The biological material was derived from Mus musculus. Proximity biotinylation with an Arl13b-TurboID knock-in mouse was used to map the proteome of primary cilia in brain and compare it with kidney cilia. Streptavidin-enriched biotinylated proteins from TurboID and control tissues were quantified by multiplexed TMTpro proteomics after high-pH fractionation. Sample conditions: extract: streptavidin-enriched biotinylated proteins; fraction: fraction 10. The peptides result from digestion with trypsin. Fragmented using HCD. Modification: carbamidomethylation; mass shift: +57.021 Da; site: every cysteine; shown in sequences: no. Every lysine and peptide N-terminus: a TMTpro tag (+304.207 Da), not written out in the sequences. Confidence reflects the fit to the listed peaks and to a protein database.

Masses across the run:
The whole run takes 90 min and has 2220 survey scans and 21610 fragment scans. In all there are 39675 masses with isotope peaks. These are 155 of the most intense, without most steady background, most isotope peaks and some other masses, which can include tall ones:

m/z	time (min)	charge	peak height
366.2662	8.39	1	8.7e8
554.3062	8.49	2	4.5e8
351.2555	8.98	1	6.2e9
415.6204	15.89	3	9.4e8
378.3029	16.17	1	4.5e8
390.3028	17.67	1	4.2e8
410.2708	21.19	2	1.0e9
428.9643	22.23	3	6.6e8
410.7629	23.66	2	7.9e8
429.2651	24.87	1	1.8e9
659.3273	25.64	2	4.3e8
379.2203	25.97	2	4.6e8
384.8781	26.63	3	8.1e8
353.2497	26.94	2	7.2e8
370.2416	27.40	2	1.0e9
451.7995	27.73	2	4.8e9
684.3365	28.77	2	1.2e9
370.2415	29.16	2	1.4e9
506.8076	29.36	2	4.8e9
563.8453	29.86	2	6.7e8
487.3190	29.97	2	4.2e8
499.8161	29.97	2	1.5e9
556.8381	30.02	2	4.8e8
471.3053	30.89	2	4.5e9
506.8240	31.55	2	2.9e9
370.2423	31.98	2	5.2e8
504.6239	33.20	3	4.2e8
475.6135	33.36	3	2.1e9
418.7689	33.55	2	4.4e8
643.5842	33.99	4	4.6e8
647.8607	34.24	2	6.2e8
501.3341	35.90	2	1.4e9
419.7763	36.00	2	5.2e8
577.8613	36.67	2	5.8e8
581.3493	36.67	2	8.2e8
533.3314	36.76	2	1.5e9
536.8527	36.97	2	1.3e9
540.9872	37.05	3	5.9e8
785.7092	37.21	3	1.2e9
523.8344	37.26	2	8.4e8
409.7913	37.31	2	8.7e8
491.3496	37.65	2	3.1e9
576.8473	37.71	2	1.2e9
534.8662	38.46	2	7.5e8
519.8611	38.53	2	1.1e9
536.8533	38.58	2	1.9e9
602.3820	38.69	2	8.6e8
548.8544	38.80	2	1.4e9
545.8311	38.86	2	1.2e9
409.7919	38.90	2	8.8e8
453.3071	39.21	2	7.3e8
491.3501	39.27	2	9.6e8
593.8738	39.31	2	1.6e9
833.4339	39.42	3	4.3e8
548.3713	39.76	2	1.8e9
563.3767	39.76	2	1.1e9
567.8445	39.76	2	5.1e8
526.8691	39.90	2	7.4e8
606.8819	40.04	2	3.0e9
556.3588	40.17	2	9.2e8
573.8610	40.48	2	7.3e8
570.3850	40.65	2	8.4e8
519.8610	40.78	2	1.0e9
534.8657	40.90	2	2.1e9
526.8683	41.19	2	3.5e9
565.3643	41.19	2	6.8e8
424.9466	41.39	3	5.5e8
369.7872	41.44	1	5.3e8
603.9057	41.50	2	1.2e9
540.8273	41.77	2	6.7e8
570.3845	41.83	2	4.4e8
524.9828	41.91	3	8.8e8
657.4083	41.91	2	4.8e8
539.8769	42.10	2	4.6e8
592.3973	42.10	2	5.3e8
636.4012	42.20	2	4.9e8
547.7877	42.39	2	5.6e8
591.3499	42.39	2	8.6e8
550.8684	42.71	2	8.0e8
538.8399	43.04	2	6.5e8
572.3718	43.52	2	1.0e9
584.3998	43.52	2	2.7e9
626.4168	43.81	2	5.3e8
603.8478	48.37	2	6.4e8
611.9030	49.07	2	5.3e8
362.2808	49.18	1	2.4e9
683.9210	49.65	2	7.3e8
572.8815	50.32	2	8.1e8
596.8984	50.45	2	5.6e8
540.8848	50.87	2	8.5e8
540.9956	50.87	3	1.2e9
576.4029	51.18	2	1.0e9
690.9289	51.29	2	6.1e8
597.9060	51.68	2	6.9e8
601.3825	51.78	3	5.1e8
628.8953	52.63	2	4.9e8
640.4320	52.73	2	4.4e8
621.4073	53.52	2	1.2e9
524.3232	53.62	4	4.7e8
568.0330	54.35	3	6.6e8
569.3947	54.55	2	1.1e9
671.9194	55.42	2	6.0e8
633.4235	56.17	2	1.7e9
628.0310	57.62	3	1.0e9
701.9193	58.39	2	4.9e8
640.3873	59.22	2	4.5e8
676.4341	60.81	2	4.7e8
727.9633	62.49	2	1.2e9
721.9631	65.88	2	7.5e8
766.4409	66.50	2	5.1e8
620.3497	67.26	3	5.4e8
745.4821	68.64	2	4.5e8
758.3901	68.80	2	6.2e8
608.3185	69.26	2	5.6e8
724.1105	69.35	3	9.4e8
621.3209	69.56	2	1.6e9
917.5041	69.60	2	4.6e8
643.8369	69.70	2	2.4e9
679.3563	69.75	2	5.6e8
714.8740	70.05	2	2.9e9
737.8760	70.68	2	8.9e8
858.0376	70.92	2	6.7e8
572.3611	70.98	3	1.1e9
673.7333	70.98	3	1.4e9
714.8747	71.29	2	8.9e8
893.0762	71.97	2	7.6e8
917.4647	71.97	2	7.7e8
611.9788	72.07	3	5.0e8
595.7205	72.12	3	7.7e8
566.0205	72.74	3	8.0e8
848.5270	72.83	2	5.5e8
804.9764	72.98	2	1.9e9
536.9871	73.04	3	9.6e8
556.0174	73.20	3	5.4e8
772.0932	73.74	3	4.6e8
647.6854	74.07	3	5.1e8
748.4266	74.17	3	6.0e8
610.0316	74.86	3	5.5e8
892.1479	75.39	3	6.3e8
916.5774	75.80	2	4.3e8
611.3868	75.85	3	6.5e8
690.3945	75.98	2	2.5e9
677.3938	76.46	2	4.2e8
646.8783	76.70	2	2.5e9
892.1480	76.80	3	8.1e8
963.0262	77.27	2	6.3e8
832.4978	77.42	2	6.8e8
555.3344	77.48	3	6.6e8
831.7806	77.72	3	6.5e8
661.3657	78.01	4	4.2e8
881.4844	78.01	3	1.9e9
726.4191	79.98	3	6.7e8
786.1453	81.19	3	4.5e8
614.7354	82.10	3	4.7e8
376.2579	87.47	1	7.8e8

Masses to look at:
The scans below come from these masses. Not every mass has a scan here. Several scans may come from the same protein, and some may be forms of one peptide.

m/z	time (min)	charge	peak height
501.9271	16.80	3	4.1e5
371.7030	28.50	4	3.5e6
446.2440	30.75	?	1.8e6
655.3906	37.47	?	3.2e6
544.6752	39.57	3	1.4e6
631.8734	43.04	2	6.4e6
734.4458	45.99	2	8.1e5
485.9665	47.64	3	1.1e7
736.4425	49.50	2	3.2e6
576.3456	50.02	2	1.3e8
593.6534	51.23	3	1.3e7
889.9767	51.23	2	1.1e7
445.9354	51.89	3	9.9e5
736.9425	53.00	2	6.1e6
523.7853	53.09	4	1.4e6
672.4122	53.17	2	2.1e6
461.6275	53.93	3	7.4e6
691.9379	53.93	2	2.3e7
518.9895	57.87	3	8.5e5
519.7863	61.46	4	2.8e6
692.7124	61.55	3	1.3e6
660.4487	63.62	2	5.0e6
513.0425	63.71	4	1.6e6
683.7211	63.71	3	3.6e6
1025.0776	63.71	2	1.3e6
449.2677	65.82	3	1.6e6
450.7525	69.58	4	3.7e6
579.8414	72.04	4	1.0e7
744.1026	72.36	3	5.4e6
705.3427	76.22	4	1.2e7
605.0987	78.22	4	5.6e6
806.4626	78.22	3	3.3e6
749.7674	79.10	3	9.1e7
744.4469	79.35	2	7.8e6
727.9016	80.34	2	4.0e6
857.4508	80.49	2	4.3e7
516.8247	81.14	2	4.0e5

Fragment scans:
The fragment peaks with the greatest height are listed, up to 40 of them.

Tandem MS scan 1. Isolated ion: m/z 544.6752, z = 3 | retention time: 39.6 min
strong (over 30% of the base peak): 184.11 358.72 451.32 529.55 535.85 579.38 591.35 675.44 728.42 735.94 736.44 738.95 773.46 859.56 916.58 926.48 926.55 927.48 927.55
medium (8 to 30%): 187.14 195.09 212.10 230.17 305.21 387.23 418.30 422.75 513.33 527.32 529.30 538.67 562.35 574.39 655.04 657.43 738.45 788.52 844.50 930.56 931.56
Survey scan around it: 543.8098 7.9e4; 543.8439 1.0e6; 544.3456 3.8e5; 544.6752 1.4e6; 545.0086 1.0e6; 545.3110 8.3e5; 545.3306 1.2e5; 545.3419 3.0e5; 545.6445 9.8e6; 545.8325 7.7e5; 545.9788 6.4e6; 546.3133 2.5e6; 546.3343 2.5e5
Leading candidate: IGVTLAGHQK
Reliability: very high, 99%
Source protein: Ephrin type-B receptor 3 (Ephb3, P54754) (or a close relative)
Fragment annotation: 916.58 -> b7, 579.38 -> y2, 451.32 -> y1, 358.72 -> y3^2+, 675.44 -> b4, 859.56 -> b6, 773.46 -> y4, 591.35 -> b9^2+, 788.52 -> b5, 574.39 -> b3, 387.23 -> y4^2+, 418.30 -> b1, 657.43 -> b4-H2O, 538.67 -> parent-H2O^3+, 527.32 -> b8^2+, 844.50 -> y5, 305.21 -> whole tag, 562.35 -> y2-NH3, 422.75 -> y5^2+, 195.09 -> internal GH

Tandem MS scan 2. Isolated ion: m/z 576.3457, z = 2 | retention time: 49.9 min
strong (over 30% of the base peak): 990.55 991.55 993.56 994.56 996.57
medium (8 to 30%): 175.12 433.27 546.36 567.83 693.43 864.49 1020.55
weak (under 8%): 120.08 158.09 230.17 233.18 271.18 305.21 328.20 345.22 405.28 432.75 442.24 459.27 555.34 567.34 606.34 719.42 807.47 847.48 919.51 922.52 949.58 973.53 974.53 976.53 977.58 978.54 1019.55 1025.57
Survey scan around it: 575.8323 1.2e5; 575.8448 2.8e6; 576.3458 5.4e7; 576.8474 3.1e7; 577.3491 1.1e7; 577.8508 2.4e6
Leading candidate: QLFNGLR
Reliability: very high, 99%
Source protein: Protein SCAI (Scai, Q8C8N2)
Fragment annotation: 175.12 -> y1, 864.49 -> b5, 546.36 -> b2, 433.27 -> b1, 693.43 -> b3, 567.83 -> parent-NH3^2+, 977.58 -> b6, 719.42 -> y6, 807.47 -> b4, 158.09 -> y1-NH3, 567.34 -> parent-H2O^2+, 120.08 -> Imm-F, 949.58 -> a6, 442.24 -> y4-NH3, 606.34 -> y5, 328.20 -> y3-NH3, 345.22 -> y3, 459.27 -> y4, 271.18 -> y2-NH3, 405.28 -> a1, 305.21 -> whole tag

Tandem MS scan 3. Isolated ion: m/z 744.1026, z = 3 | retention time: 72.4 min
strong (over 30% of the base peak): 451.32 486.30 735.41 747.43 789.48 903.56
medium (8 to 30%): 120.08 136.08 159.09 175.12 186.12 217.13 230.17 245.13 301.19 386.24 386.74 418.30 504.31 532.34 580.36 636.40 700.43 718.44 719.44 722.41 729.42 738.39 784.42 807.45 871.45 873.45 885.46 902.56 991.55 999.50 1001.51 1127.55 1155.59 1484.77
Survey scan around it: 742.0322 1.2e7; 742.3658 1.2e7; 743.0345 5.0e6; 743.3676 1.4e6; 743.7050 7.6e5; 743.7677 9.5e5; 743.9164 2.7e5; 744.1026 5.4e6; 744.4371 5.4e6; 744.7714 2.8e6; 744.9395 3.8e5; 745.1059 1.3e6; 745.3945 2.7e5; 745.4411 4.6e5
Leading candidate: QAITALLNVQSGM[+15.9949]EK picked at isotope +3
Reliability: high, 85%
Source protein: Son of sevenless homolog 1 (Sos1, Q62245)
Fragment annotation: 486.30 -> b2-H2O, 451.32 -> y1, 789.48 -> b5, 903.56 -> b6 isotope, 902.56 -> b6, 999.50 -> y6, 871.45 -> y5, 719.44 -> b4 isotope, 807.45 -> y5-CH4SO, 718.44 -> b4, 580.36 -> y2, 504.31 -> b2, 700.43 -> b4-H2O, 784.42 -> y4

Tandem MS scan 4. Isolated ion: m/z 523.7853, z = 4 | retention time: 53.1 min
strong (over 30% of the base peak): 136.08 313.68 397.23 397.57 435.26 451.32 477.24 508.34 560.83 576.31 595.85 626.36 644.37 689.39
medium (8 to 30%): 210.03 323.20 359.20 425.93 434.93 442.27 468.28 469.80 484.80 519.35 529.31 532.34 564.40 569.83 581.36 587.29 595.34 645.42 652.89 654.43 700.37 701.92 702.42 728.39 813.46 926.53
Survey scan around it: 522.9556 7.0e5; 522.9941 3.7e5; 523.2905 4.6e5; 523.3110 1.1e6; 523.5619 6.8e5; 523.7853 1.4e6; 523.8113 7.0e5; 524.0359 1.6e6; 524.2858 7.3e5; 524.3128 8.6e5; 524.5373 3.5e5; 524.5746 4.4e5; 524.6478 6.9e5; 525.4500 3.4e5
Leading candidate: HIVLSGGSTM[+15.9949]YPGLPSR
Reliability: high, 90%
Source protein: Actin-related protein 2 (Actr2, P61161)
Fragment annotation: 626.36 -> y6, 136.08 -> Imm-Y, 313.68 -> y6^2+, 569.83 -> b9-H2O^2+, 529.31 -> y5, 359.20 -> y3, 484.80 -> b7^2+, 442.27 -> b1, 654.43 -> b3

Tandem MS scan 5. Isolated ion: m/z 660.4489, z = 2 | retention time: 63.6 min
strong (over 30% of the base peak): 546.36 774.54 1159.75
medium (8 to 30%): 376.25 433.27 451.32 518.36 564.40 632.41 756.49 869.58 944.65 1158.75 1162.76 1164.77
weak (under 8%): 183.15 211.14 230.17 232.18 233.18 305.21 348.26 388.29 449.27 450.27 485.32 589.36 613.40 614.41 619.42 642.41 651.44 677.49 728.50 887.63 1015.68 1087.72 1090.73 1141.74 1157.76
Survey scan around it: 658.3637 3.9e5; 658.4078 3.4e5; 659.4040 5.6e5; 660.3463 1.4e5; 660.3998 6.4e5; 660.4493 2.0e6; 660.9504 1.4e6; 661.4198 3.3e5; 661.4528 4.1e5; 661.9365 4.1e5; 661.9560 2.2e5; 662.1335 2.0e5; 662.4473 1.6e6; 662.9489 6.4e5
Leading candidate: AGIPIIK
Reliability: high, 90%
Source protein: Son of sevenless homolog 1 (Sos1, Q62245)
Fragment annotation: 774.54 -> y4, 546.36 -> b3, 433.27 -> b2, 451.32 -> y1, 518.36 -> a3, 564.40 -> y2, 376.25 -> b1, 756.49 -> b5, 869.58 -> b6, 944.65 -> y6, 305.21 -> whole tag, 348.26 -> a1, 887.63 -> y5, 651.44 -> parent-H2O^2+, 677.49 -> y3, 183.15 -> internal IP-CO, 728.50 -> a5, 211.14 -> internal IP

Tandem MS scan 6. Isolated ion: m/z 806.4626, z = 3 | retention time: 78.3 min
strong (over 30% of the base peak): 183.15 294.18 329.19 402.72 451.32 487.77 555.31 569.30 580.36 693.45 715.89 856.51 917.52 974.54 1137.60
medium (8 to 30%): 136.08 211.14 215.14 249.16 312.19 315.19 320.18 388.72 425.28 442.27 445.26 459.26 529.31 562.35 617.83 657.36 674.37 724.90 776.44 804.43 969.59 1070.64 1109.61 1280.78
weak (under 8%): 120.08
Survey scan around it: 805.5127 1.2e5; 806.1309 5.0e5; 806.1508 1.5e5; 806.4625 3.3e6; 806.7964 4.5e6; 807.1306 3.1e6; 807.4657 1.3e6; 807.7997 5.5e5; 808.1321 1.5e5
Leading candidate: HSQFIGYPITLYLEK
Reliability: very high, 99%
Source protein: Heat shock protein HSP 90-beta (Hsp90ab1, P11499)
Fragment annotation: 1137.60 -> b7, 487.77 -> b6^2+, 693.45 -> y3, 580.36 -> y2, 856.51 -> y4, 451.32 -> y1, 294.18 -> internal PIT-H2O, 402.72 -> b4^2+, 569.30 -> b7^2+, 329.19 -> b3^2+, 974.54 -> b6, 917.52 -> b5, 715.89 -> b10-H2O^2+, 183.15 -> internal PI-CO, 804.43 -> b4, 312.19 -> internal PIT, 136.08 -> Imm-Y, 1109.61 -> a7, 1070.64 -> y6, 1280.78 -> y8, 969.59 -> y5, 657.36 -> b3, 442.27 -> b1, 459.26 -> b5^2+, 320.18 -> b3-H2O^2+, 211.14 -> internal PI, 562.35 -> y2-H2O, 529.31 -> b2, 425.28 -> internal PITL, 215.14 -> internal IT, 617.83 -> b8^2+, 724.90 -> b10^2+, 776.44 -> a4, 674.37 -> b9^2+, 120.08 -> Imm-F

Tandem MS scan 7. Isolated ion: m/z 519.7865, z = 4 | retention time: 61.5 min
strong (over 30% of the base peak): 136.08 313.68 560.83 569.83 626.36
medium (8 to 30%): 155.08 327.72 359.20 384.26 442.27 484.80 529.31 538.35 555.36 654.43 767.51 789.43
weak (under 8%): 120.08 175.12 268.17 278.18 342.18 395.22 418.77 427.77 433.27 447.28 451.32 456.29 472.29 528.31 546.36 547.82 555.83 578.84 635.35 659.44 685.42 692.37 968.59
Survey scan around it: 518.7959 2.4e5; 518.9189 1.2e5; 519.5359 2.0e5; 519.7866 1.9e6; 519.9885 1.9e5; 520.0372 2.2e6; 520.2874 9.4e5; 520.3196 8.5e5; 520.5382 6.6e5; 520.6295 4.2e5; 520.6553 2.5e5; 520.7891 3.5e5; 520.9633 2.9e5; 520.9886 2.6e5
Relative to scan 4, this peptide measures about 16.00 Da lighter. The peaks in common include that scan's b1, b3, b7^2+, y3, y5, y6 and y6^2+.
Leading candidate: HIVLSGGSTMYPGLPSR
Reliability: very high, 99%
Source protein: Actin-related protein 2 (Actr2, P61161)
Fragment annotation: 626.36 -> y6, 136.08 -> Imm-Y, 313.68 -> y6^2+, 569.83 -> b9-H2O^2+, 529.31 -> y5, 484.80 -> b7^2+, 359.20 -> y3, 654.43 -> b3, 327.72 -> b3^2+, 155.08 -> internal PG, 789.43 -> y7, 442.27 -> b1, 767.51 -> b4, 384.26 -> b4^2+, 555.36 -> b2, 528.31 -> b8^2+, 427.77 -> b5^2+, 342.18 -> y3-NH3, 278.18 -> b2^2+, 447.28 -> b6-H2O^2+, 418.77 -> b5-H2O^2+, 175.12 -> y1, 578.84 -> b9^2+, 472.29 -> y4, 268.17 -> internal PGL, 456.29 -> b6^2+, 968.59 -> b7, 635.35 -> b10-H2O^2+, 395.22 -> y7^2+

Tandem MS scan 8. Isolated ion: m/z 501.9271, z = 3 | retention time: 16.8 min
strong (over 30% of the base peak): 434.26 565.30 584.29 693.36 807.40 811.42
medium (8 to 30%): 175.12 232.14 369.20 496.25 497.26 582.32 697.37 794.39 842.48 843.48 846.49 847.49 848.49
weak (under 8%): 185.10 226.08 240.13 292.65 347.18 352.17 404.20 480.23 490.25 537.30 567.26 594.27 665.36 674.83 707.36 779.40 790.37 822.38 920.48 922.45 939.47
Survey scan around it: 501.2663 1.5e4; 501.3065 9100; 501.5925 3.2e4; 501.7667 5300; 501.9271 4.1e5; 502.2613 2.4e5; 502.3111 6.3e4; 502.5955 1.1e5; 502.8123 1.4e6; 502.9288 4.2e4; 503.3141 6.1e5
Leading candidate: EMQNLSQHGR
Reliability: very high, 99%
Source protein: Secretory carrier-associated membrane protein 1 (Scamp1, Q8K021)
Fragment annotation: 584.29 -> y5, 434.26 -> b1, 807.40 -> b4, 565.30 -> b2, 693.36 -> b3, 811.42 -> y7, 697.37 -> y6, 497.26 -> y4, 369.20 -> y3, 232.14 -> y2, 175.12 -> y1, 496.25 -> parent-NH3^3+, 794.39 -> y7-NH3, 790.37 -> b4-NH3, 185.10 -> y3^2+, 292.65 -> y5^2+, 567.26 -> y5-NH3, 537.30 -> a2, 922.45 -> y8-NH3, 480.23 -> y4-NH3, 939.47 -> y8, 352.17 -> y3-NH3, 920.48 -> b5, 665.36 -> a3, 779.40 -> a4

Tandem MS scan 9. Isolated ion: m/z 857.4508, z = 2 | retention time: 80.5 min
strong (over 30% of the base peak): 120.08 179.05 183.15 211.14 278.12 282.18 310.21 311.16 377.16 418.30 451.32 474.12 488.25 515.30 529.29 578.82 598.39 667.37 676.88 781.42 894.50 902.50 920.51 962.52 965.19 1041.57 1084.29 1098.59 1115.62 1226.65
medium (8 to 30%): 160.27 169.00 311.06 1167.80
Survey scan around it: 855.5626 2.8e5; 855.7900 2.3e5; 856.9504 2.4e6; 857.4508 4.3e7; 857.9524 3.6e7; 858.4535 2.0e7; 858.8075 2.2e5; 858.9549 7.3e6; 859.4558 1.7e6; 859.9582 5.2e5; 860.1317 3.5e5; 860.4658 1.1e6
Leading candidate: NFTNLFGQPLVC
Reliability: very high, 99%
Source protein: Protein SCAI (Scai, Q8C8N2)
Fragment annotation: 894.50 -> b5, 179.05 -> y1, 1226.65 -> b8, 278.12 -> y2, 120.08 -> Imm-F, 781.42 -> b4, 211.14 -> internal PL, 1041.57 -> b6, 667.37 -> b3, 488.25 -> y4, 1098.59 -> b7, 183.15 -> internal PL-CO, 310.21 -> internal PLV

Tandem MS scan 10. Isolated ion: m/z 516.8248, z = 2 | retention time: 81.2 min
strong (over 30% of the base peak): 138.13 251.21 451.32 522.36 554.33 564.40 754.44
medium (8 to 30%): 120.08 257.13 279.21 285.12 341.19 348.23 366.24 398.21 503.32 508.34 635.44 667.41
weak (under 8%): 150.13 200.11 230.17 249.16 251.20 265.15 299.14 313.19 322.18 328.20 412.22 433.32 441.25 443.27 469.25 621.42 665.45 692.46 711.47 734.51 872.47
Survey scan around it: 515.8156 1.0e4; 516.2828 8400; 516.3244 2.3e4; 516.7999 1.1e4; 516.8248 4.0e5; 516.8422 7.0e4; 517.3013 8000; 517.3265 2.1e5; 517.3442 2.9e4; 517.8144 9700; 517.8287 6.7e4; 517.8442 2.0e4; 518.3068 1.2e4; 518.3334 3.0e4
Leading candidate: no confident match

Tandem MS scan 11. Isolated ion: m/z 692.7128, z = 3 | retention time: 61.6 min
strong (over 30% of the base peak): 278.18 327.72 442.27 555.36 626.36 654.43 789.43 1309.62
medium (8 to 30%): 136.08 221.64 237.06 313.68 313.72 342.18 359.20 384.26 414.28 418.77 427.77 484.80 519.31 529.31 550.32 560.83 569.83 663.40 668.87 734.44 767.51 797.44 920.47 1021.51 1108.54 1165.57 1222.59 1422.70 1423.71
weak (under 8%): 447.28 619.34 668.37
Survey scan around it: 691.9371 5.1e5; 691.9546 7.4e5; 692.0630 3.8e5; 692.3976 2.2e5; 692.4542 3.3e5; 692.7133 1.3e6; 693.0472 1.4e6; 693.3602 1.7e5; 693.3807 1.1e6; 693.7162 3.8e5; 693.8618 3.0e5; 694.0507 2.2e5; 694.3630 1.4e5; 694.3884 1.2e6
The same neutral mass as scan 7, at another charge and at about the same time. The peaks in common include scan 7's b4^2+, b5^2+, b7^2+, y3, y5, y6, y6^2+ and y7.
Leading candidate: HIVLSGGSTMYPGLPSR
Reliability: very high, 99%
Source protein: Actin-related protein 2 (Actr2, P61161)
Fragment annotation: 626.36 -> y6, 442.27 -> b1, 555.36 -> b2, 654.43 -> b3, 789.43 -> y7, 327.72 -> b3^2+, 278.18 -> b2^2+, 1309.62 -> y13, 1222.59 -> y12, 359.20 -> y3, 569.83 -> b9-H2O^2+, 920.47 -> y8, 1021.51 -> y9, 767.51 -> b4, 484.80 -> b7^2+, 384.26 -> b4^2+, 1423.71 -> y14 isotope, 519.31 -> b8-H2O^2+, 1165.57 -> y11, 221.64 -> b1^2+, 313.68 -> y6^2+, 1422.70 -> y14, 1108.54 -> y10, 529.31 -> y5, 342.18 -> y3-NH3, 414.28 -> a1, 136.08 -> Imm-Y, 427.77 -> b5^2+, 418.77 -> b5-H2O^2+, 447.28 -> b6-H2O^2+

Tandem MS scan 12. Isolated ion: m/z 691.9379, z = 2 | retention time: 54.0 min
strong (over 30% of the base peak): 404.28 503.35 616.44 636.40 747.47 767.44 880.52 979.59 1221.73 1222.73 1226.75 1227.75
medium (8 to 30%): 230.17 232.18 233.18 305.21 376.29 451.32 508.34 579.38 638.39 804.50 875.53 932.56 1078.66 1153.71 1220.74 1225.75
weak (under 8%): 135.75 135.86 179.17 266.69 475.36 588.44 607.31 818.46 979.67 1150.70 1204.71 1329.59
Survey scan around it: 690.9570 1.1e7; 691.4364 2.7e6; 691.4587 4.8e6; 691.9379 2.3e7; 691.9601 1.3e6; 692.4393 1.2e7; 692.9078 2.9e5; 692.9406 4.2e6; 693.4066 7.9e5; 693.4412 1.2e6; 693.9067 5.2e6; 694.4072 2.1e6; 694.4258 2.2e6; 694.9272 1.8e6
Leading candidate: VVIMGAGK
Reliability: very high, 99%
Source protein: Neutral alpha-glucosidase AB (Ganab, Q8BHN3)
Fragment annotation: 404.28 -> b1, 503.35 -> b2, 636.40 -> y4, 979.59 -> y7, 616.44 -> b3, 767.44 -> y5, 880.52 -> y6, 747.47 -> b4, 376.29 -> a1, 508.34 -> y2, 305.21 -> whole tag, 875.53 -> b6, 579.38 -> y3, 804.50 -> b5, 451.32 -> y1, 932.56 -> b7, 588.44 -> a3, 475.36 -> a2

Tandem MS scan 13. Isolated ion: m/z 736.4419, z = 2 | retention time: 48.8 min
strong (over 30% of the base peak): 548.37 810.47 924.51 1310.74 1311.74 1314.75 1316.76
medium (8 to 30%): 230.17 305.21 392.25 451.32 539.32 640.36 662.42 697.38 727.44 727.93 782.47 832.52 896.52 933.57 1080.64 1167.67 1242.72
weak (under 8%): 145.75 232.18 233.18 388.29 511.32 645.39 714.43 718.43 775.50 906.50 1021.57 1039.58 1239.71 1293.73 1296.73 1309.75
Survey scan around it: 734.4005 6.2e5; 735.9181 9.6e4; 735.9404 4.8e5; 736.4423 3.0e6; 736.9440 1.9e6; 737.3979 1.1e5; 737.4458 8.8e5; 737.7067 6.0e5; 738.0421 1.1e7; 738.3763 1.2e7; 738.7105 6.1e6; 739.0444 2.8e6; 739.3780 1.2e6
Leading candidate: SFTGLNPK
Reliability: very high, 99%
Source protein: Aspartate aminotransferase, cytoplasmic (Got1, P05201)
Fragment annotation: 548.37 -> y2, 924.51 -> b6, 810.47 -> b5, 662.42 -> y3, 697.38 -> b4, 392.25 -> b1, 727.93 -> parent-NH3^2+, 727.44 -> parent-H2O^2+, 640.36 -> b3, 832.52 -> y5, 933.57 -> y6, 539.32 -> b2, 782.47 -> a5, 451.32 -> y1, 1080.64 -> y7, 305.21 -> whole tag, 896.52 -> a6, 775.50 -> y4, 511.32 -> a2, 645.39 -> y3-NH3, 906.50 -> b6-H2O, 1021.57 -> b7

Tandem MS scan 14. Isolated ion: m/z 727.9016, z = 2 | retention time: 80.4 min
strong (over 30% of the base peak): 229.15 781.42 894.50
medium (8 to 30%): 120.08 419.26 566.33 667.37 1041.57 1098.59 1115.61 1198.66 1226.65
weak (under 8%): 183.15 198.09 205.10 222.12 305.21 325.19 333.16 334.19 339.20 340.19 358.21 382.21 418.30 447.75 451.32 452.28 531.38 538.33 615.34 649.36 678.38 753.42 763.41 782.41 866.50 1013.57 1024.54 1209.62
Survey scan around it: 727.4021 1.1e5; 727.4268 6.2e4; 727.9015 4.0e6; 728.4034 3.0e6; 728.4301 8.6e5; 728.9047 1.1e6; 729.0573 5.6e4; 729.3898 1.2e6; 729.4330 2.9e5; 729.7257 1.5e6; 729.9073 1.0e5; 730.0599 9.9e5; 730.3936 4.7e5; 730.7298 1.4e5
Relative to scan 9, the neutral mass is about 259.10 Da lighter. Shared peaks include scan 9's b3, b4, b5, b6, b7 and b8. Shifted by that mass: that scan's y4 to 229.15 (y2 here).
Leading candidate: NFTNLFGQPL
Reliability: very high, 99%
Source protein: Protein SCAI (Scai, Q8C8N2)
Fragment annotation: 229.15 -> y2, 781.42 -> b4, 894.50 -> b5, 120.08 -> Imm-F, 1226.65 -> b8, 1098.59 -> b7, 1041.57 -> b6, 566.33 -> b2, 667.37 -> b3, 1198.66 -> a8, 419.26 -> b1, 866.50 -> a5, 333.16 -> internal FGQ, 1209.62 -> b8-NH3, 205.10 -> internal FG, 1013.57 -> a6, 339.20 -> y3-H2O, 538.33 -> a2, 763.41 -> b4-H2O, 753.42 -> a4, 649.36 -> b3-H2O, 305.21 -> whole tag, 1024.54 -> b6-NH3, 340.19 -> y3-NH3

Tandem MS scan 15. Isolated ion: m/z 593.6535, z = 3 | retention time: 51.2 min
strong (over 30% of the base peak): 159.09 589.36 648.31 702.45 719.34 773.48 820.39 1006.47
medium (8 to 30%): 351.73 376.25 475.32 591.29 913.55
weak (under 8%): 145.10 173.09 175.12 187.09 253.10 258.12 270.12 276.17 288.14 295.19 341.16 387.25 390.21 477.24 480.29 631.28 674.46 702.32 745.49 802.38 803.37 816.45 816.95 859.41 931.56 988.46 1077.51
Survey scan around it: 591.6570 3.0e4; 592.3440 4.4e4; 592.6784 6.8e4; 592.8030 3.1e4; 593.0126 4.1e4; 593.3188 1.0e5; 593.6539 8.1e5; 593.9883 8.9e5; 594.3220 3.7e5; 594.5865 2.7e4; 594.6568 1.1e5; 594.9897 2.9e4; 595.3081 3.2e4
Leading candidate: AVNLAWTAGNSNTR
Reliability: very high, 99%
Source protein: Non-selective voltage-gated ion channel VDAC1 (Vdac1, Q60932)
Fragment annotation: 589.36 -> b3, 159.09 -> Imm-W, 773.48 -> b5, 648.31 -> y6, 719.34 -> y7, 820.39 -> y8, 702.45 -> b4, 1006.47 -> y9, 475.32 -> b2, 376.25 -> b1, 591.29 -> y5, 477.24 -> y4, 674.46 -> a4, 175.12 -> y1, 145.10 -> internal TA-CO, 988.46 -> y9-H2O, 631.28 -> y6-NH3, 1077.51 -> y10, 702.32 -> y7-NH3, 288.14 -> internal WT, 803.37 -> y8-NH3, 270.12 -> internal WT-H2O, 745.49 -> a5, 390.21 -> y3, 173.09 -> internal TA, 258.12 -> internal AW, 276.17 -> y2, 802.38 -> y8-H2O

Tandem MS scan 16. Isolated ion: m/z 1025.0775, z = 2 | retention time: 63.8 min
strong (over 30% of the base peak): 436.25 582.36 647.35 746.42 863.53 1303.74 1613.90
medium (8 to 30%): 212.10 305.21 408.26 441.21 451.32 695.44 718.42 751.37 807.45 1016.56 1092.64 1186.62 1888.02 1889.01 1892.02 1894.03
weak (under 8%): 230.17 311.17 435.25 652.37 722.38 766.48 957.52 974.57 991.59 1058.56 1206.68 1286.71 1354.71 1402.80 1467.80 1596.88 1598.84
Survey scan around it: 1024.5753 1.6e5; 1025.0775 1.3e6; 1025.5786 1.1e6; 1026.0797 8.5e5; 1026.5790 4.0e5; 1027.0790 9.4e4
Leading candidate: MPNVPNTQPAIMK
Reliability: very high, 99%
Source protein: Secretory carrier-associated membrane protein 1 (Scamp1, Q8K021)
Fragment annotation: 863.53 -> y5, 436.25 -> b1, 1303.74 -> y9, 746.42 -> b4, 1613.90 -> y12, 647.35 -> b3, 582.36 -> y2, 718.42 -> a4, 451.32 -> y1, 408.26 -> a1, 1186.62 -> b8, 212.10 -> internal PN, 305.21 -> whole tag, 695.44 -> y3, 1016.56 -> parent-NH3^2+, 441.21 -> internal PNTQ, 1092.64 -> y7, 807.45 -> y12^2+, 311.17 -> internal PNV, 974.57 -> y6-NH3, 991.59 -> y6, 1286.71 -> y9-NH3, 1402.80 -> y10, 957.52 -> b6, 1467.80 -> b11, 1058.56 -> b7, 652.37 -> y9^2+, 1206.68 -> y8, 1354.71 -> b10, 766.48 -> y4, 1596.88 -> y12-NH3, 1598.84 -> b12

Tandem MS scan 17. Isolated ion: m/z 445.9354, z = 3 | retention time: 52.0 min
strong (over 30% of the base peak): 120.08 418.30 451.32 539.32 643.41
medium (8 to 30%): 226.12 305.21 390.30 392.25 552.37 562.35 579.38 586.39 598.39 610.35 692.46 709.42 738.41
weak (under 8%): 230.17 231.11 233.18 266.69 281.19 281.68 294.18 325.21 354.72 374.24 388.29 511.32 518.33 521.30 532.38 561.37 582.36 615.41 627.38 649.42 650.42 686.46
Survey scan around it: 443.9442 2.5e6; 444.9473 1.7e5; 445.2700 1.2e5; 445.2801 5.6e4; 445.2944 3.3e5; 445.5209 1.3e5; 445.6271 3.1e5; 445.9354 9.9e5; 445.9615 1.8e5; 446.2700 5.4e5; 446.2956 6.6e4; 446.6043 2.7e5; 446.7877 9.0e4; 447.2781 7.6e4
Leading candidate: FSAAGFK
Reliability: moderate, 75%
Close rivals: SFAAGFK [very low, 20%]
The peaks leave doubt about the order of one residue pair.
Source protein: Aspartate aminotransferase, cytoplasmic (Got1, P05201), if the peptide is right
Fragment annotation for the leading candidate: 451.32 -> y1, 120.08 -> Imm-F, 539.32 -> b2, 598.39 -> y2, 610.35 -> b3, 305.21 -> whole tag, 738.41 -> b5, 709.42 -> y4-NH3, 511.32 -> a2, 521.30 -> b2-H2O, 582.36 -> a3

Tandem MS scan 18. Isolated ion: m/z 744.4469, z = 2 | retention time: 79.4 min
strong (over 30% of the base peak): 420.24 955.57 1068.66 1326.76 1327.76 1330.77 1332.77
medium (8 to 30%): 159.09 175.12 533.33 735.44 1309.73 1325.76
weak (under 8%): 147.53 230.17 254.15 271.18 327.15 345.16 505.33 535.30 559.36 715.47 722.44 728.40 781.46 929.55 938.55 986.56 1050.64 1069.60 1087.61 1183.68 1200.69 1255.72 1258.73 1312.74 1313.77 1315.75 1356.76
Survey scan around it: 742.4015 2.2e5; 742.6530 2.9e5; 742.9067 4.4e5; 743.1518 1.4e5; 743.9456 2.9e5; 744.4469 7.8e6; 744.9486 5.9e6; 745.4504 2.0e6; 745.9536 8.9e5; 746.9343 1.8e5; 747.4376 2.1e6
Leading candidate: DIPIWGTLIR
Reliability: very high, 99%
Source protein: Lysophosphatidylcholine acyltransferase 1 (Lpcat1, Q3TFD2)
Fragment annotation: 1068.66 -> y9, 955.57 -> y8, 420.24 -> b1, 533.33 -> b2, 175.12 -> y1, 735.44 -> parent-H2O^2+, 159.09 -> Imm-W, 1313.77 -> b9, 559.36 -> y5, 986.56 -> b6, 271.18 -> y2-NH3, 1087.61 -> b7, 938.55 -> y8-NH3, 505.33 -> a2, 1069.60 -> b7-H2O, 327.15 -> internal WGT-H2O, 728.40 -> y6-NH3, 929.55 -> b5, 1200.69 -> b8, 1050.64 -> y9-H2O, 345.16 -> internal WGT

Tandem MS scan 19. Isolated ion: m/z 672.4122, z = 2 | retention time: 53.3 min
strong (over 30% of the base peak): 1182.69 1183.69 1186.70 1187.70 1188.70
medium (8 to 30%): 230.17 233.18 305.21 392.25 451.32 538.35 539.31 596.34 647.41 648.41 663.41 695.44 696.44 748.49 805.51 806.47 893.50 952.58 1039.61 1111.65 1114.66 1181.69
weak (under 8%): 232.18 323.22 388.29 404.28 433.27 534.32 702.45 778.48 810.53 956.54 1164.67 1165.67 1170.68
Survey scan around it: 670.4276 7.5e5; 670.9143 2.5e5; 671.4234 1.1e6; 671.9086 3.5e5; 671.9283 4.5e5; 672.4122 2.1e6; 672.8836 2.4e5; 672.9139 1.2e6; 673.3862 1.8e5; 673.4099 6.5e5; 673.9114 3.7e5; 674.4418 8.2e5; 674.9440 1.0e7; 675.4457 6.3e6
Leading candidate: SFGPLSK
Reliability: very high, 99%
Source protein: Ephrin type-B receptor 3 (Ephb3, P54754)
Fragment annotation: 805.51 -> y5, 952.58 -> y6, 748.49 -> y4, 451.32 -> y1, 392.25 -> b1, 538.35 -> y2, 806.47 -> b5, 539.31 -> b2, 663.41 -> parent-H2O^2+, 596.34 -> b3, 305.21 -> whole tag, 893.50 -> b6, 778.48 -> a5

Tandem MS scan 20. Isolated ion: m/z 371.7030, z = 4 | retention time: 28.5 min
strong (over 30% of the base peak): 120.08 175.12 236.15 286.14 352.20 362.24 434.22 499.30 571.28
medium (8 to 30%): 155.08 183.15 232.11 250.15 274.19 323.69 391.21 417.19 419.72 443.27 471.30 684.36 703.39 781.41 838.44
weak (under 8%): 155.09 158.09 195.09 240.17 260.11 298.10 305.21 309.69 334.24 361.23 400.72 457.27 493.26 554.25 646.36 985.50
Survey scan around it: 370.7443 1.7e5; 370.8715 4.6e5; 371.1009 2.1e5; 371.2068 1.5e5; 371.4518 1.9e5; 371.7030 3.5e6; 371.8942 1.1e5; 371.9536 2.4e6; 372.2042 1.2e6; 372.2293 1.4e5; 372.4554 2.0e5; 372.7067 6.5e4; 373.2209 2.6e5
Leading candidate: GHFGPIHCVR
Reliability: very high, 99%
Source protein: Serine-threonine kinase receptor-associated protein (Strap, Q9Z1Z2)
Fragment annotation: 120.08 -> Imm-F, 434.22 -> y3, 571.28 -> y4, 362.24 -> b1, 352.20 -> b4^2+, 499.30 -> b2, 175.12 -> y1, 286.14 -> y4^2+, 684.36 -> y5, 250.15 -> b2^2+, 703.39 -> b4, 419.72 -> y7^2+, 232.11 -> internal CV-CO, 274.19 -> y2, 155.08 -> internal GP, 471.30 -> a2, 838.44 -> y7, 391.21 -> y6^2+, 417.19 -> y3-NH3, 323.69 -> b3^2+, 781.41 -> y6, 298.10 -> internal HC, 400.72 -> b5^2+, 334.24 -> a1, 158.09 -> y1-NH3, 493.26 -> y8^2+, 646.36 -> b3, 554.25 -> y4-NH3, 260.11 -> internal CV, 305.21 -> whole tag, 457.27 -> b6^2+, 985.50 -> y8

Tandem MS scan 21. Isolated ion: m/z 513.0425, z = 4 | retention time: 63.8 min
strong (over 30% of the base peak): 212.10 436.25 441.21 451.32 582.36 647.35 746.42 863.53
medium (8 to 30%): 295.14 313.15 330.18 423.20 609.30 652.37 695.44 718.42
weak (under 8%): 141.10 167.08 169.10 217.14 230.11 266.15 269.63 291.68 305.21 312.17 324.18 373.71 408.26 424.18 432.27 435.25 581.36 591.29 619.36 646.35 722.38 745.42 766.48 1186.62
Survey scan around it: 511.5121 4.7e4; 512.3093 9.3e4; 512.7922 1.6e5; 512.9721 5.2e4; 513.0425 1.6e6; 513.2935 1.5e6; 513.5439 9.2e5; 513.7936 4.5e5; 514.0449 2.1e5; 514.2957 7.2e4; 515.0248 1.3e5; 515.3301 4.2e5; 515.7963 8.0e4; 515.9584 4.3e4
Same neutral mass as scan 16, in a different charge state and at about the same time. Recurring here: that scan's b4, b8, y1, y2, y3, y4, y5 and y9^2+.
Leading candidate: MPNVPNTQPAIMK
Reliability: very high, 99%
Source protein: Secretory carrier-associated membrane protein 1 (Scamp1, Q8K021)
Fragment annotation: 647.35 -> b3, 582.36 -> y2, 436.25 -> b1, 746.42 -> b4, 863.53 -> y5, 451.32 -> y1, 441.21 -> internal PNTQ, 212.10 -> internal PN, 695.44 -> y3, 718.42 -> a4, 313.15 -> internal PNT, 609.30 -> internal PNTQPA, 652.37 -> y9^2+, 295.14 -> internal PNT-H2O, 169.10 -> internal PA, 766.48 -> y4, 619.36 -> a3, 432.27 -> y5^2+, 291.68 -> y2^2+, 141.10 -> internal PA-CO, 408.26 -> a1, 305.21 -> whole tag, 230.11 -> internal TQ, 1186.62 -> b8

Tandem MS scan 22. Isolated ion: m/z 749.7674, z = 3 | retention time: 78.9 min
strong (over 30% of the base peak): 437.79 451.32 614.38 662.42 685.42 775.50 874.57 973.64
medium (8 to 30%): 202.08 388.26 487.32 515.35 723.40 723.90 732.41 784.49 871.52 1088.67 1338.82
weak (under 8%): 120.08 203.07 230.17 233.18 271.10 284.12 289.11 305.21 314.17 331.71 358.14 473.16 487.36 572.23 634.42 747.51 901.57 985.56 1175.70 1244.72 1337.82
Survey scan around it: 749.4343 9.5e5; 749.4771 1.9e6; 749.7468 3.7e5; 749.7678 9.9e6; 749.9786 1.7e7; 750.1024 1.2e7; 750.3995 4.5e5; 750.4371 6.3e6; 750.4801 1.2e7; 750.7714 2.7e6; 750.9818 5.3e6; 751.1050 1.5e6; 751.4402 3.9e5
Leading candidate: PLFIVVDSSNSVAYK
Reliability: very high, 99%
Source protein: Protein SCAI (Scai, Q8C8N2)
Fragment annotation: 685.42 -> y3, 775.50 -> b4, 662.42 -> b3, 614.38 -> y2, 874.57 -> b5, 451.32 -> y1, 973.64 -> b6, 784.49 -> y4, 1088.67 -> b7, 515.35 -> b2, 871.52 -> y5, 202.08 -> internal SN, 314.17 -> internal VVD, 305.21 -> whole tag, 120.08 -> Imm-F, 985.56 -> y6, 1175.70 -> b8, 271.10 -> internal SSN-H2O, 634.42 -> a3, 289.11 -> internal SSN, 747.51 -> a4, 1244.72 -> b9-H2O, 203.07 -> internal DS, 487.36 -> a2

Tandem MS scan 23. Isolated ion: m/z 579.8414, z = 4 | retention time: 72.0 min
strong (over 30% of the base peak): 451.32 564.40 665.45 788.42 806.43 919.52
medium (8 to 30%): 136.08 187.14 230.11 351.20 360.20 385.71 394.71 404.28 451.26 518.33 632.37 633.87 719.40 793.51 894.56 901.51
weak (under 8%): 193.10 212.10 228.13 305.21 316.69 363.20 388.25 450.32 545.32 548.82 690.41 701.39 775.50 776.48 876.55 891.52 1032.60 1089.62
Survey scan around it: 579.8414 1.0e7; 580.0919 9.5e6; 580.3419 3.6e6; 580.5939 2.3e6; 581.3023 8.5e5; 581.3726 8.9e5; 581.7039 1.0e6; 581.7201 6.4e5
Leading candidate: VNNSSLIGLGYTQTLK
Reliability: very high, 99%
Source protein: Non-selective voltage-gated ion channel VDAC1 (Vdac1, Q60932)
Fragment annotation: 451.32 -> y1, 788.42 -> b5-H2O, 564.40 -> y2, 919.52 -> b6, 806.43 -> b5, 665.45 -> y3, 518.33 -> b2, 632.37 -> b3, 136.08 -> Imm-Y, 894.56 -> y5, 404.28 -> b1, 793.51 -> y4, 230.11 -> internal TQ, 719.40 -> b4, 901.51 -> b6-H2O, 633.87 -> y9-H2O^2+, 1089.62 -> b8, 876.55 -> y5-H2O, 228.13 -> internal GLG, 776.48 -> y4-NH3, 775.50 -> y4-H2O, 305.21 -> whole tag, 701.39 -> b4-H2O, 548.82 -> y7-H2O^2+, 1032.60 -> b7, 212.10 -> internal TQ-H2O, 388.25 -> y4-H2O^2+, 891.52 -> a6, 690.41 -> y10-H2O^2+

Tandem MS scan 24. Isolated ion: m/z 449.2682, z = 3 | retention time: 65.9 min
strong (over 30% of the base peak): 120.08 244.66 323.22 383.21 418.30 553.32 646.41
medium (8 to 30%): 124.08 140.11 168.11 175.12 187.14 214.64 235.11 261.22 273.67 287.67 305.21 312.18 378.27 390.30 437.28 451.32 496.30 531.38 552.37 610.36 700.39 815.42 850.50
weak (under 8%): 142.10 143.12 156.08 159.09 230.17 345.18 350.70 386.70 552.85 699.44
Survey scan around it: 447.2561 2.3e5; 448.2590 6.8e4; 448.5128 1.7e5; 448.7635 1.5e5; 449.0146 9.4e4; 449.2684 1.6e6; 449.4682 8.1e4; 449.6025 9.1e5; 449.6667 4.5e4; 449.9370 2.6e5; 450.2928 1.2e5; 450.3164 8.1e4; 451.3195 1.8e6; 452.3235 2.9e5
Leading candidate: LIDFGIAHR
Reliability: very high, 99%
Source protein: Death-associated protein kinase 3 (Dapk3, O54784)
Fragment annotation: 120.08 -> Imm-F, 646.41 -> b3, 553.32 -> y5, 418.30 -> b1, 383.21 -> y3, 850.50 -> b5, 175.12 -> y1, 700.39 -> y6, 305.21 -> whole tag, 531.38 -> b2, 815.42 -> y7, 496.30 -> y4, 312.18 -> y2, 390.30 -> a1, 350.70 -> y6^2+

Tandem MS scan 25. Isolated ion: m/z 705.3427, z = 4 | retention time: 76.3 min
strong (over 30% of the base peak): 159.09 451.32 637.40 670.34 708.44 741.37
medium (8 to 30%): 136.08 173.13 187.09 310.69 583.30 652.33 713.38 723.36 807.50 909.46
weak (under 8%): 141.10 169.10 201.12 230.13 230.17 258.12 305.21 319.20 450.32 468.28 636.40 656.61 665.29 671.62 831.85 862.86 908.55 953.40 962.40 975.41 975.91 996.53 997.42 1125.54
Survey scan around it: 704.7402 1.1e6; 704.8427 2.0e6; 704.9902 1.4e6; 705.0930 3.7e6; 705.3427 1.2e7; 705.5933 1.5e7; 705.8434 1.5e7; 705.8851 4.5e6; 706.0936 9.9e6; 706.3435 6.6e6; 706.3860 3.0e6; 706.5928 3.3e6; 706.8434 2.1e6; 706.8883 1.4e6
Leading candidate: unknown

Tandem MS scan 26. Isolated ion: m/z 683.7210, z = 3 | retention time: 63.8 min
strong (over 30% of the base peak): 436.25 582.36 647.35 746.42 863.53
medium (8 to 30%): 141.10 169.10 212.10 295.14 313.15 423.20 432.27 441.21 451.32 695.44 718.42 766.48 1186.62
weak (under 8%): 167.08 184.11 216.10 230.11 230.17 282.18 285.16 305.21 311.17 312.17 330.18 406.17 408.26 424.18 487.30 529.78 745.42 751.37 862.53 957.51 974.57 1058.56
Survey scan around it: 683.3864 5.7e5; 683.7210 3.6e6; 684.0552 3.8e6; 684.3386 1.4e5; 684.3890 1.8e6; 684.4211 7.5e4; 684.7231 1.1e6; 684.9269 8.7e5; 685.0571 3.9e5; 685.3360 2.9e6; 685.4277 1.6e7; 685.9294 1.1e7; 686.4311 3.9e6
The same neutral mass as scan 21, in a different charge state and at about the same time. The peaks in common include that scan's b4, b8, y1, y2, y3, y4, y5 and y5^2+.
Leading candidate: MPNVPNTQPAIMK
Reliability: very high, 99%
Source protein: Secretory carrier-associated membrane protein 1 (Scamp1, Q8K021)
Fragment annotation: 746.42 -> b4, 863.53 -> y5, 582.36 -> y2, 436.25 -> b1, 647.35 -> b3, 212.10 -> internal PN, 451.32 -> y1, 695.44 -> y3, 718.42 -> a4, 169.10 -> internal PA, 441.21 -> internal PNTQ, 295.14 -> internal PNT-H2O, 313.15 -> internal PNT, 141.10 -> internal PA-CO, 766.48 -> y4, 432.27 -> y5^2+, 1186.62 -> b8, 282.18 -> internal PAI, 957.51 -> b6, 408.26 -> a1, 305.21 -> whole tag, 1058.56 -> b7, 184.11 -> internal PN-CO, 974.57 -> y6-NH3, 230.11 -> internal TQ, 216.10 -> internal NT, 311.17 -> internal PNV

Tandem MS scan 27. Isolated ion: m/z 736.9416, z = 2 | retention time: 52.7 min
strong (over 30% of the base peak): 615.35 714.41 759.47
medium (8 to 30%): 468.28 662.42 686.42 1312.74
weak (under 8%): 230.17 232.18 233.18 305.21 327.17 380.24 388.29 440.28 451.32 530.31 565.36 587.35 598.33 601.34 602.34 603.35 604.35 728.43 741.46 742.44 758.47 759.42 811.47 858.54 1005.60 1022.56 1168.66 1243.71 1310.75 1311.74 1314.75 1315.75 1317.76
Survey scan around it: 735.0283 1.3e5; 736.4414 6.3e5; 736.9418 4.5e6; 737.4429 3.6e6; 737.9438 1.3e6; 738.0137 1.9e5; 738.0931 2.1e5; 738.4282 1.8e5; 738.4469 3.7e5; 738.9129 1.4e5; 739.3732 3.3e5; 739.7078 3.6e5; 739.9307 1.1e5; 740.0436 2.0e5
Leading candidate: YFVPPNK
Reliability: very high, 99%
Source protein: Pyruvate dehydrogenase phosphatase regulatory subunit, mitochondrial (Pdpr, Q7TSQ8)
Fragment annotation: 759.47 -> y4, 714.41 -> b3, 615.35 -> b2, 468.28 -> b1, 662.42 -> y3, 686.42 -> a3, 858.54 -> y5, 587.35 -> a2, 440.28 -> a1, 451.32 -> y1, 565.36 -> y2, 1005.60 -> y6, 305.21 -> whole tag, 380.24 -> y4^2+, 742.44 -> y4-NH3, 741.46 -> y4-H2O, 1022.56 -> b6, 728.43 -> parent-NH3^2+, 811.47 -> b4

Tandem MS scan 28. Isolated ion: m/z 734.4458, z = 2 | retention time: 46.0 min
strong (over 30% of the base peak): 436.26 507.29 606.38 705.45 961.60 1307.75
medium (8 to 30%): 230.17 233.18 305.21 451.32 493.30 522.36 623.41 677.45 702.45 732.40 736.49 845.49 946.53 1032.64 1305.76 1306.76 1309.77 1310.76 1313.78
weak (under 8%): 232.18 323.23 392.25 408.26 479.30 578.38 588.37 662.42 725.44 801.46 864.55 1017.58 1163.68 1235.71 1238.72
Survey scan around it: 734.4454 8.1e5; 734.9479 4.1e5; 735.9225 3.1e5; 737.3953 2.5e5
Leading candidate: MAPGALTAK
Reliability: very high, 99%
Source protein: TBC1 domain family member 10B (Tbc1d10b, Q8BHL3)
Fragment annotation: 961.60 -> y7, 606.38 -> y3-NH3, 507.29 -> b2, 436.26 -> b1, 1032.64 -> y8, 451.32 -> y1, 623.41 -> y3, 522.36 -> y2, 845.49 -> b6, 305.21 -> whole tag, 736.49 -> y4, 732.40 -> b5, 946.53 -> b7, 408.26 -> a1, 1017.58 -> b8, 725.44 -> parent-H2O^2+, 864.55 -> y6, 479.30 -> a2

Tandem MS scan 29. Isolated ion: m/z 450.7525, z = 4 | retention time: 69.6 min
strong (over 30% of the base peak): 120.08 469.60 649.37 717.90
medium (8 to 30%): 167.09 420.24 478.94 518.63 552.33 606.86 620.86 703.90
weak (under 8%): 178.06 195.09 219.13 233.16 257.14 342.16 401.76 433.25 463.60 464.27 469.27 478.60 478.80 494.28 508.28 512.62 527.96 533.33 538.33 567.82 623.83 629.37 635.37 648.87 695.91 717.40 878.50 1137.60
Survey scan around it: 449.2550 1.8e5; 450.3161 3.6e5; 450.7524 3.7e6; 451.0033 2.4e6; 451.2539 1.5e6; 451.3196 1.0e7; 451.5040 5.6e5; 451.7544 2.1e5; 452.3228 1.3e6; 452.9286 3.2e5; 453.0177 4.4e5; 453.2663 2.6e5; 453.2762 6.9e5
Leading candidate: DILRPGFHGHFLS
Reliability: very high, 99%
Source protein: Son of sevenless homolog 1 (Sos1, Q62245)
Fragment annotation: 120.08 -> Imm-F, 649.37 -> b9^2+, 717.90 -> b10^2+, 478.94 -> b10^3+, 620.86 -> b8^2+, 167.09 -> internal HG-CO, 552.33 -> b7^2+, 420.24 -> b1, 527.96 -> b11^3+, 195.09 -> internal HG, 219.13 -> y2, 478.80 -> b6^2+, 401.76 -> b4^2+, 533.33 -> b2, 433.25 -> b9^3+, 342.16 -> internal GFH

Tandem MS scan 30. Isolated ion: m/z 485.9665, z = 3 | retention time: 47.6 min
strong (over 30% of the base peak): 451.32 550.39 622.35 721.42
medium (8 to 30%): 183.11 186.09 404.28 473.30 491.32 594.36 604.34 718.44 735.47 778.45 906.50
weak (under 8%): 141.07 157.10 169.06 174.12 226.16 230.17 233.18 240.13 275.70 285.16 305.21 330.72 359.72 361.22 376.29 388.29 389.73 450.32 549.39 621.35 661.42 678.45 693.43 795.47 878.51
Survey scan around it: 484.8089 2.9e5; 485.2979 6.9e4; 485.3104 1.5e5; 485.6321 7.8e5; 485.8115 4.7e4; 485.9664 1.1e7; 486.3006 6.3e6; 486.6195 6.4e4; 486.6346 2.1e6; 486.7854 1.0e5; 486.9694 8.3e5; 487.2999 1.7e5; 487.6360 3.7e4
Leading candidate: VSMVGQVK
Reliability: very high, 99%
Source protein: Protein phosphatase methylesterase 1 (Ppme1, Q8BVQ5)
Fragment annotation: 451.32 -> y1, 622.35 -> b3, 550.39 -> y2, 721.42 -> b4, 491.32 -> b2, 906.50 -> b6, 186.09 -> internal GQ, 778.45 -> b5, 735.47 -> y4, 604.34 -> b3-H2O, 718.44 -> y4-NH3, 404.28 -> b1, 594.36 -> a3, 473.30 -> b2-H2O, 285.16 -> internal VGQ, 693.43 -> a4, 661.42 -> y3-NH3, 678.45 -> y3, 305.21 -> whole tag, 878.51 -> a6, 157.10 -> internal VG, 275.70 -> y2^2+, 226.16 -> y1^2+, 376.29 -> a1, 359.72 -> y4-NH3^2+

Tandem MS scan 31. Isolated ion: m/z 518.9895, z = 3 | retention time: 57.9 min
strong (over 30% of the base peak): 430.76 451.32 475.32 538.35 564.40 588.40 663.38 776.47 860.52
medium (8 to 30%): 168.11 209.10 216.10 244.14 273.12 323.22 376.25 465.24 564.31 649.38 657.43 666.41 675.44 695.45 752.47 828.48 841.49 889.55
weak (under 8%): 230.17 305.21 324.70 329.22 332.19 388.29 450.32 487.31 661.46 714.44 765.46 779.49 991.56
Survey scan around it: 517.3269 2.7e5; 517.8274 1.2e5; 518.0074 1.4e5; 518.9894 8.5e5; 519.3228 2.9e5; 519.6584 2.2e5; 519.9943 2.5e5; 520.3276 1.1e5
Leading candidate: AVISQGMLK
Reliability: very high, 99%
Source protein: Cholesterol transporter ABCA5 (Abca5, Q8K448)
Fragment annotation: 451.32 -> y1, 564.40 -> y2, 475.32 -> b2, 588.40 -> b3, 860.52 -> b6, 752.47 -> y4, 675.44 -> b4, 216.10 -> internal SQ, 695.45 -> y3, 273.12 -> internal SQG, 376.25 -> b1, 657.43 -> b4-H2O, 305.21 -> whole tag, 991.56 -> b7

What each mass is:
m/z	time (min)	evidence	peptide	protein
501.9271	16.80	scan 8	EMQNLSQHGR	Scamp1
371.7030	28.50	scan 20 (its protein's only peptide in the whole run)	GHFGPIHCVR	Strap (rests on one peptide)
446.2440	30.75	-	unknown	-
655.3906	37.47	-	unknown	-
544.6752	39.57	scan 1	IGVTLAGHQK	Ephb3 (or a close relative)
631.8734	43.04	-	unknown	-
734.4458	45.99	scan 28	MAPGALTAK	Tbc1d10b
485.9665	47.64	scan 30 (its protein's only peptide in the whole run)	VSMVGQVK	Ppme1 (rests on one peptide)
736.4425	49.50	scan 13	SFTGLNPK	Got1
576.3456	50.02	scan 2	QLFNGLR	Scai
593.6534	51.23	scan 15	AVNLAWTAGNSNTR	Vdac1
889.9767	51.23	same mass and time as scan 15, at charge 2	AVNLAWTAGNSNTR	Vdac1
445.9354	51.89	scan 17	FSAAGFK (uncertain)	Got1, if the peptide is right
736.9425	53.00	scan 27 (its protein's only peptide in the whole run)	YFVPPNK	Pdpr (rests on one peptide)
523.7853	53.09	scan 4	HIVLSGGSTM[+15.9949]YPGLPSR	Actr2
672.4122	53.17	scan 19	SFGPLSK	Ephb3
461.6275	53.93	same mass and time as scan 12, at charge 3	VVIMGAGK	Ganab
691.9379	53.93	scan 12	VVIMGAGK	Ganab
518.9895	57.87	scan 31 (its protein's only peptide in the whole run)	AVISQGMLK	Abca5 (rests on one peptide)
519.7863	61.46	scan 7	HIVLSGGSTMYPGLPSR	Actr2
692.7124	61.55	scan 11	HIVLSGGSTMYPGLPSR	Actr2
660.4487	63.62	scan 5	AGIPIIK	Sos1
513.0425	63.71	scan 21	MPNVPNTQPAIMK	Scamp1
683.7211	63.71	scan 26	MPNVPNTQPAIMK	Scamp1
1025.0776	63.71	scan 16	MPNVPNTQPAIMK	Scamp1
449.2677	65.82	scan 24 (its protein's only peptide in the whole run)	LIDFGIAHR	Dapk3 (rests on one peptide)
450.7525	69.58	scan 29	DILRPGFHGHFLS	Sos1
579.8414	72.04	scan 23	VNNSSLIGLGYTQTLK	Vdac1
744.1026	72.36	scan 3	QAITALLNVQSGM[+15.9949]EK picked at isotope +3	Sos1
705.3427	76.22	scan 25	unknown	-
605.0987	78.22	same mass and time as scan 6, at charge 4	HSQFIGYPITLYLEK	Hsp90ab1
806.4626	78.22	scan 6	HSQFIGYPITLYLEK	Hsp90ab1
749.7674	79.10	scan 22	PLFIVVDSSNSVAYK	Scai
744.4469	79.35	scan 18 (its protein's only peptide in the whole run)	DIPIWGTLIR	Lpcat1 (rests on one peptide)
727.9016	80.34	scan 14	NFTNLFGQPL	Scai
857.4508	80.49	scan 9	NFTNLFGQPLVC	Scai
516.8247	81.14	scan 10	unknown	-

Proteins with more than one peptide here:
- Scans 1 and 19: 2 peptides of Ephrin type-B receptor 3 (Ephb3, P54754). These scans cover residues 172-178 and 963-972 of its 993 residues. 1 of the peptides could also come from a close relative.
- Scans 2, 9, 14 and 22: 4 peptides of Protein SCAI (Scai, Q8C8N2). These scans cover residues 71-77 and 428-454 of its 606 residues.
- Scans 3, 5 and 29: 3 peptides of Son of sevenless homolog 1 (Sos1, Q62245). These scans cover residues 301-313, 375-389 and 596-602 of its 1319 residues.
- Scans 8, 16, 21 and 26: 2 peptides of Secretory carrier-associated membrane protein 1 (Scamp1, Q8K021). These scans cover residues 53-65 and 107-116 of its 338 residues.
- Scans 15 and 23: 2 peptides of Non-selective voltage-gated ion channel VDAC1 (Vdac1, Q60932). These scans cover residues 218-231 and 250-265 of its 296 residues.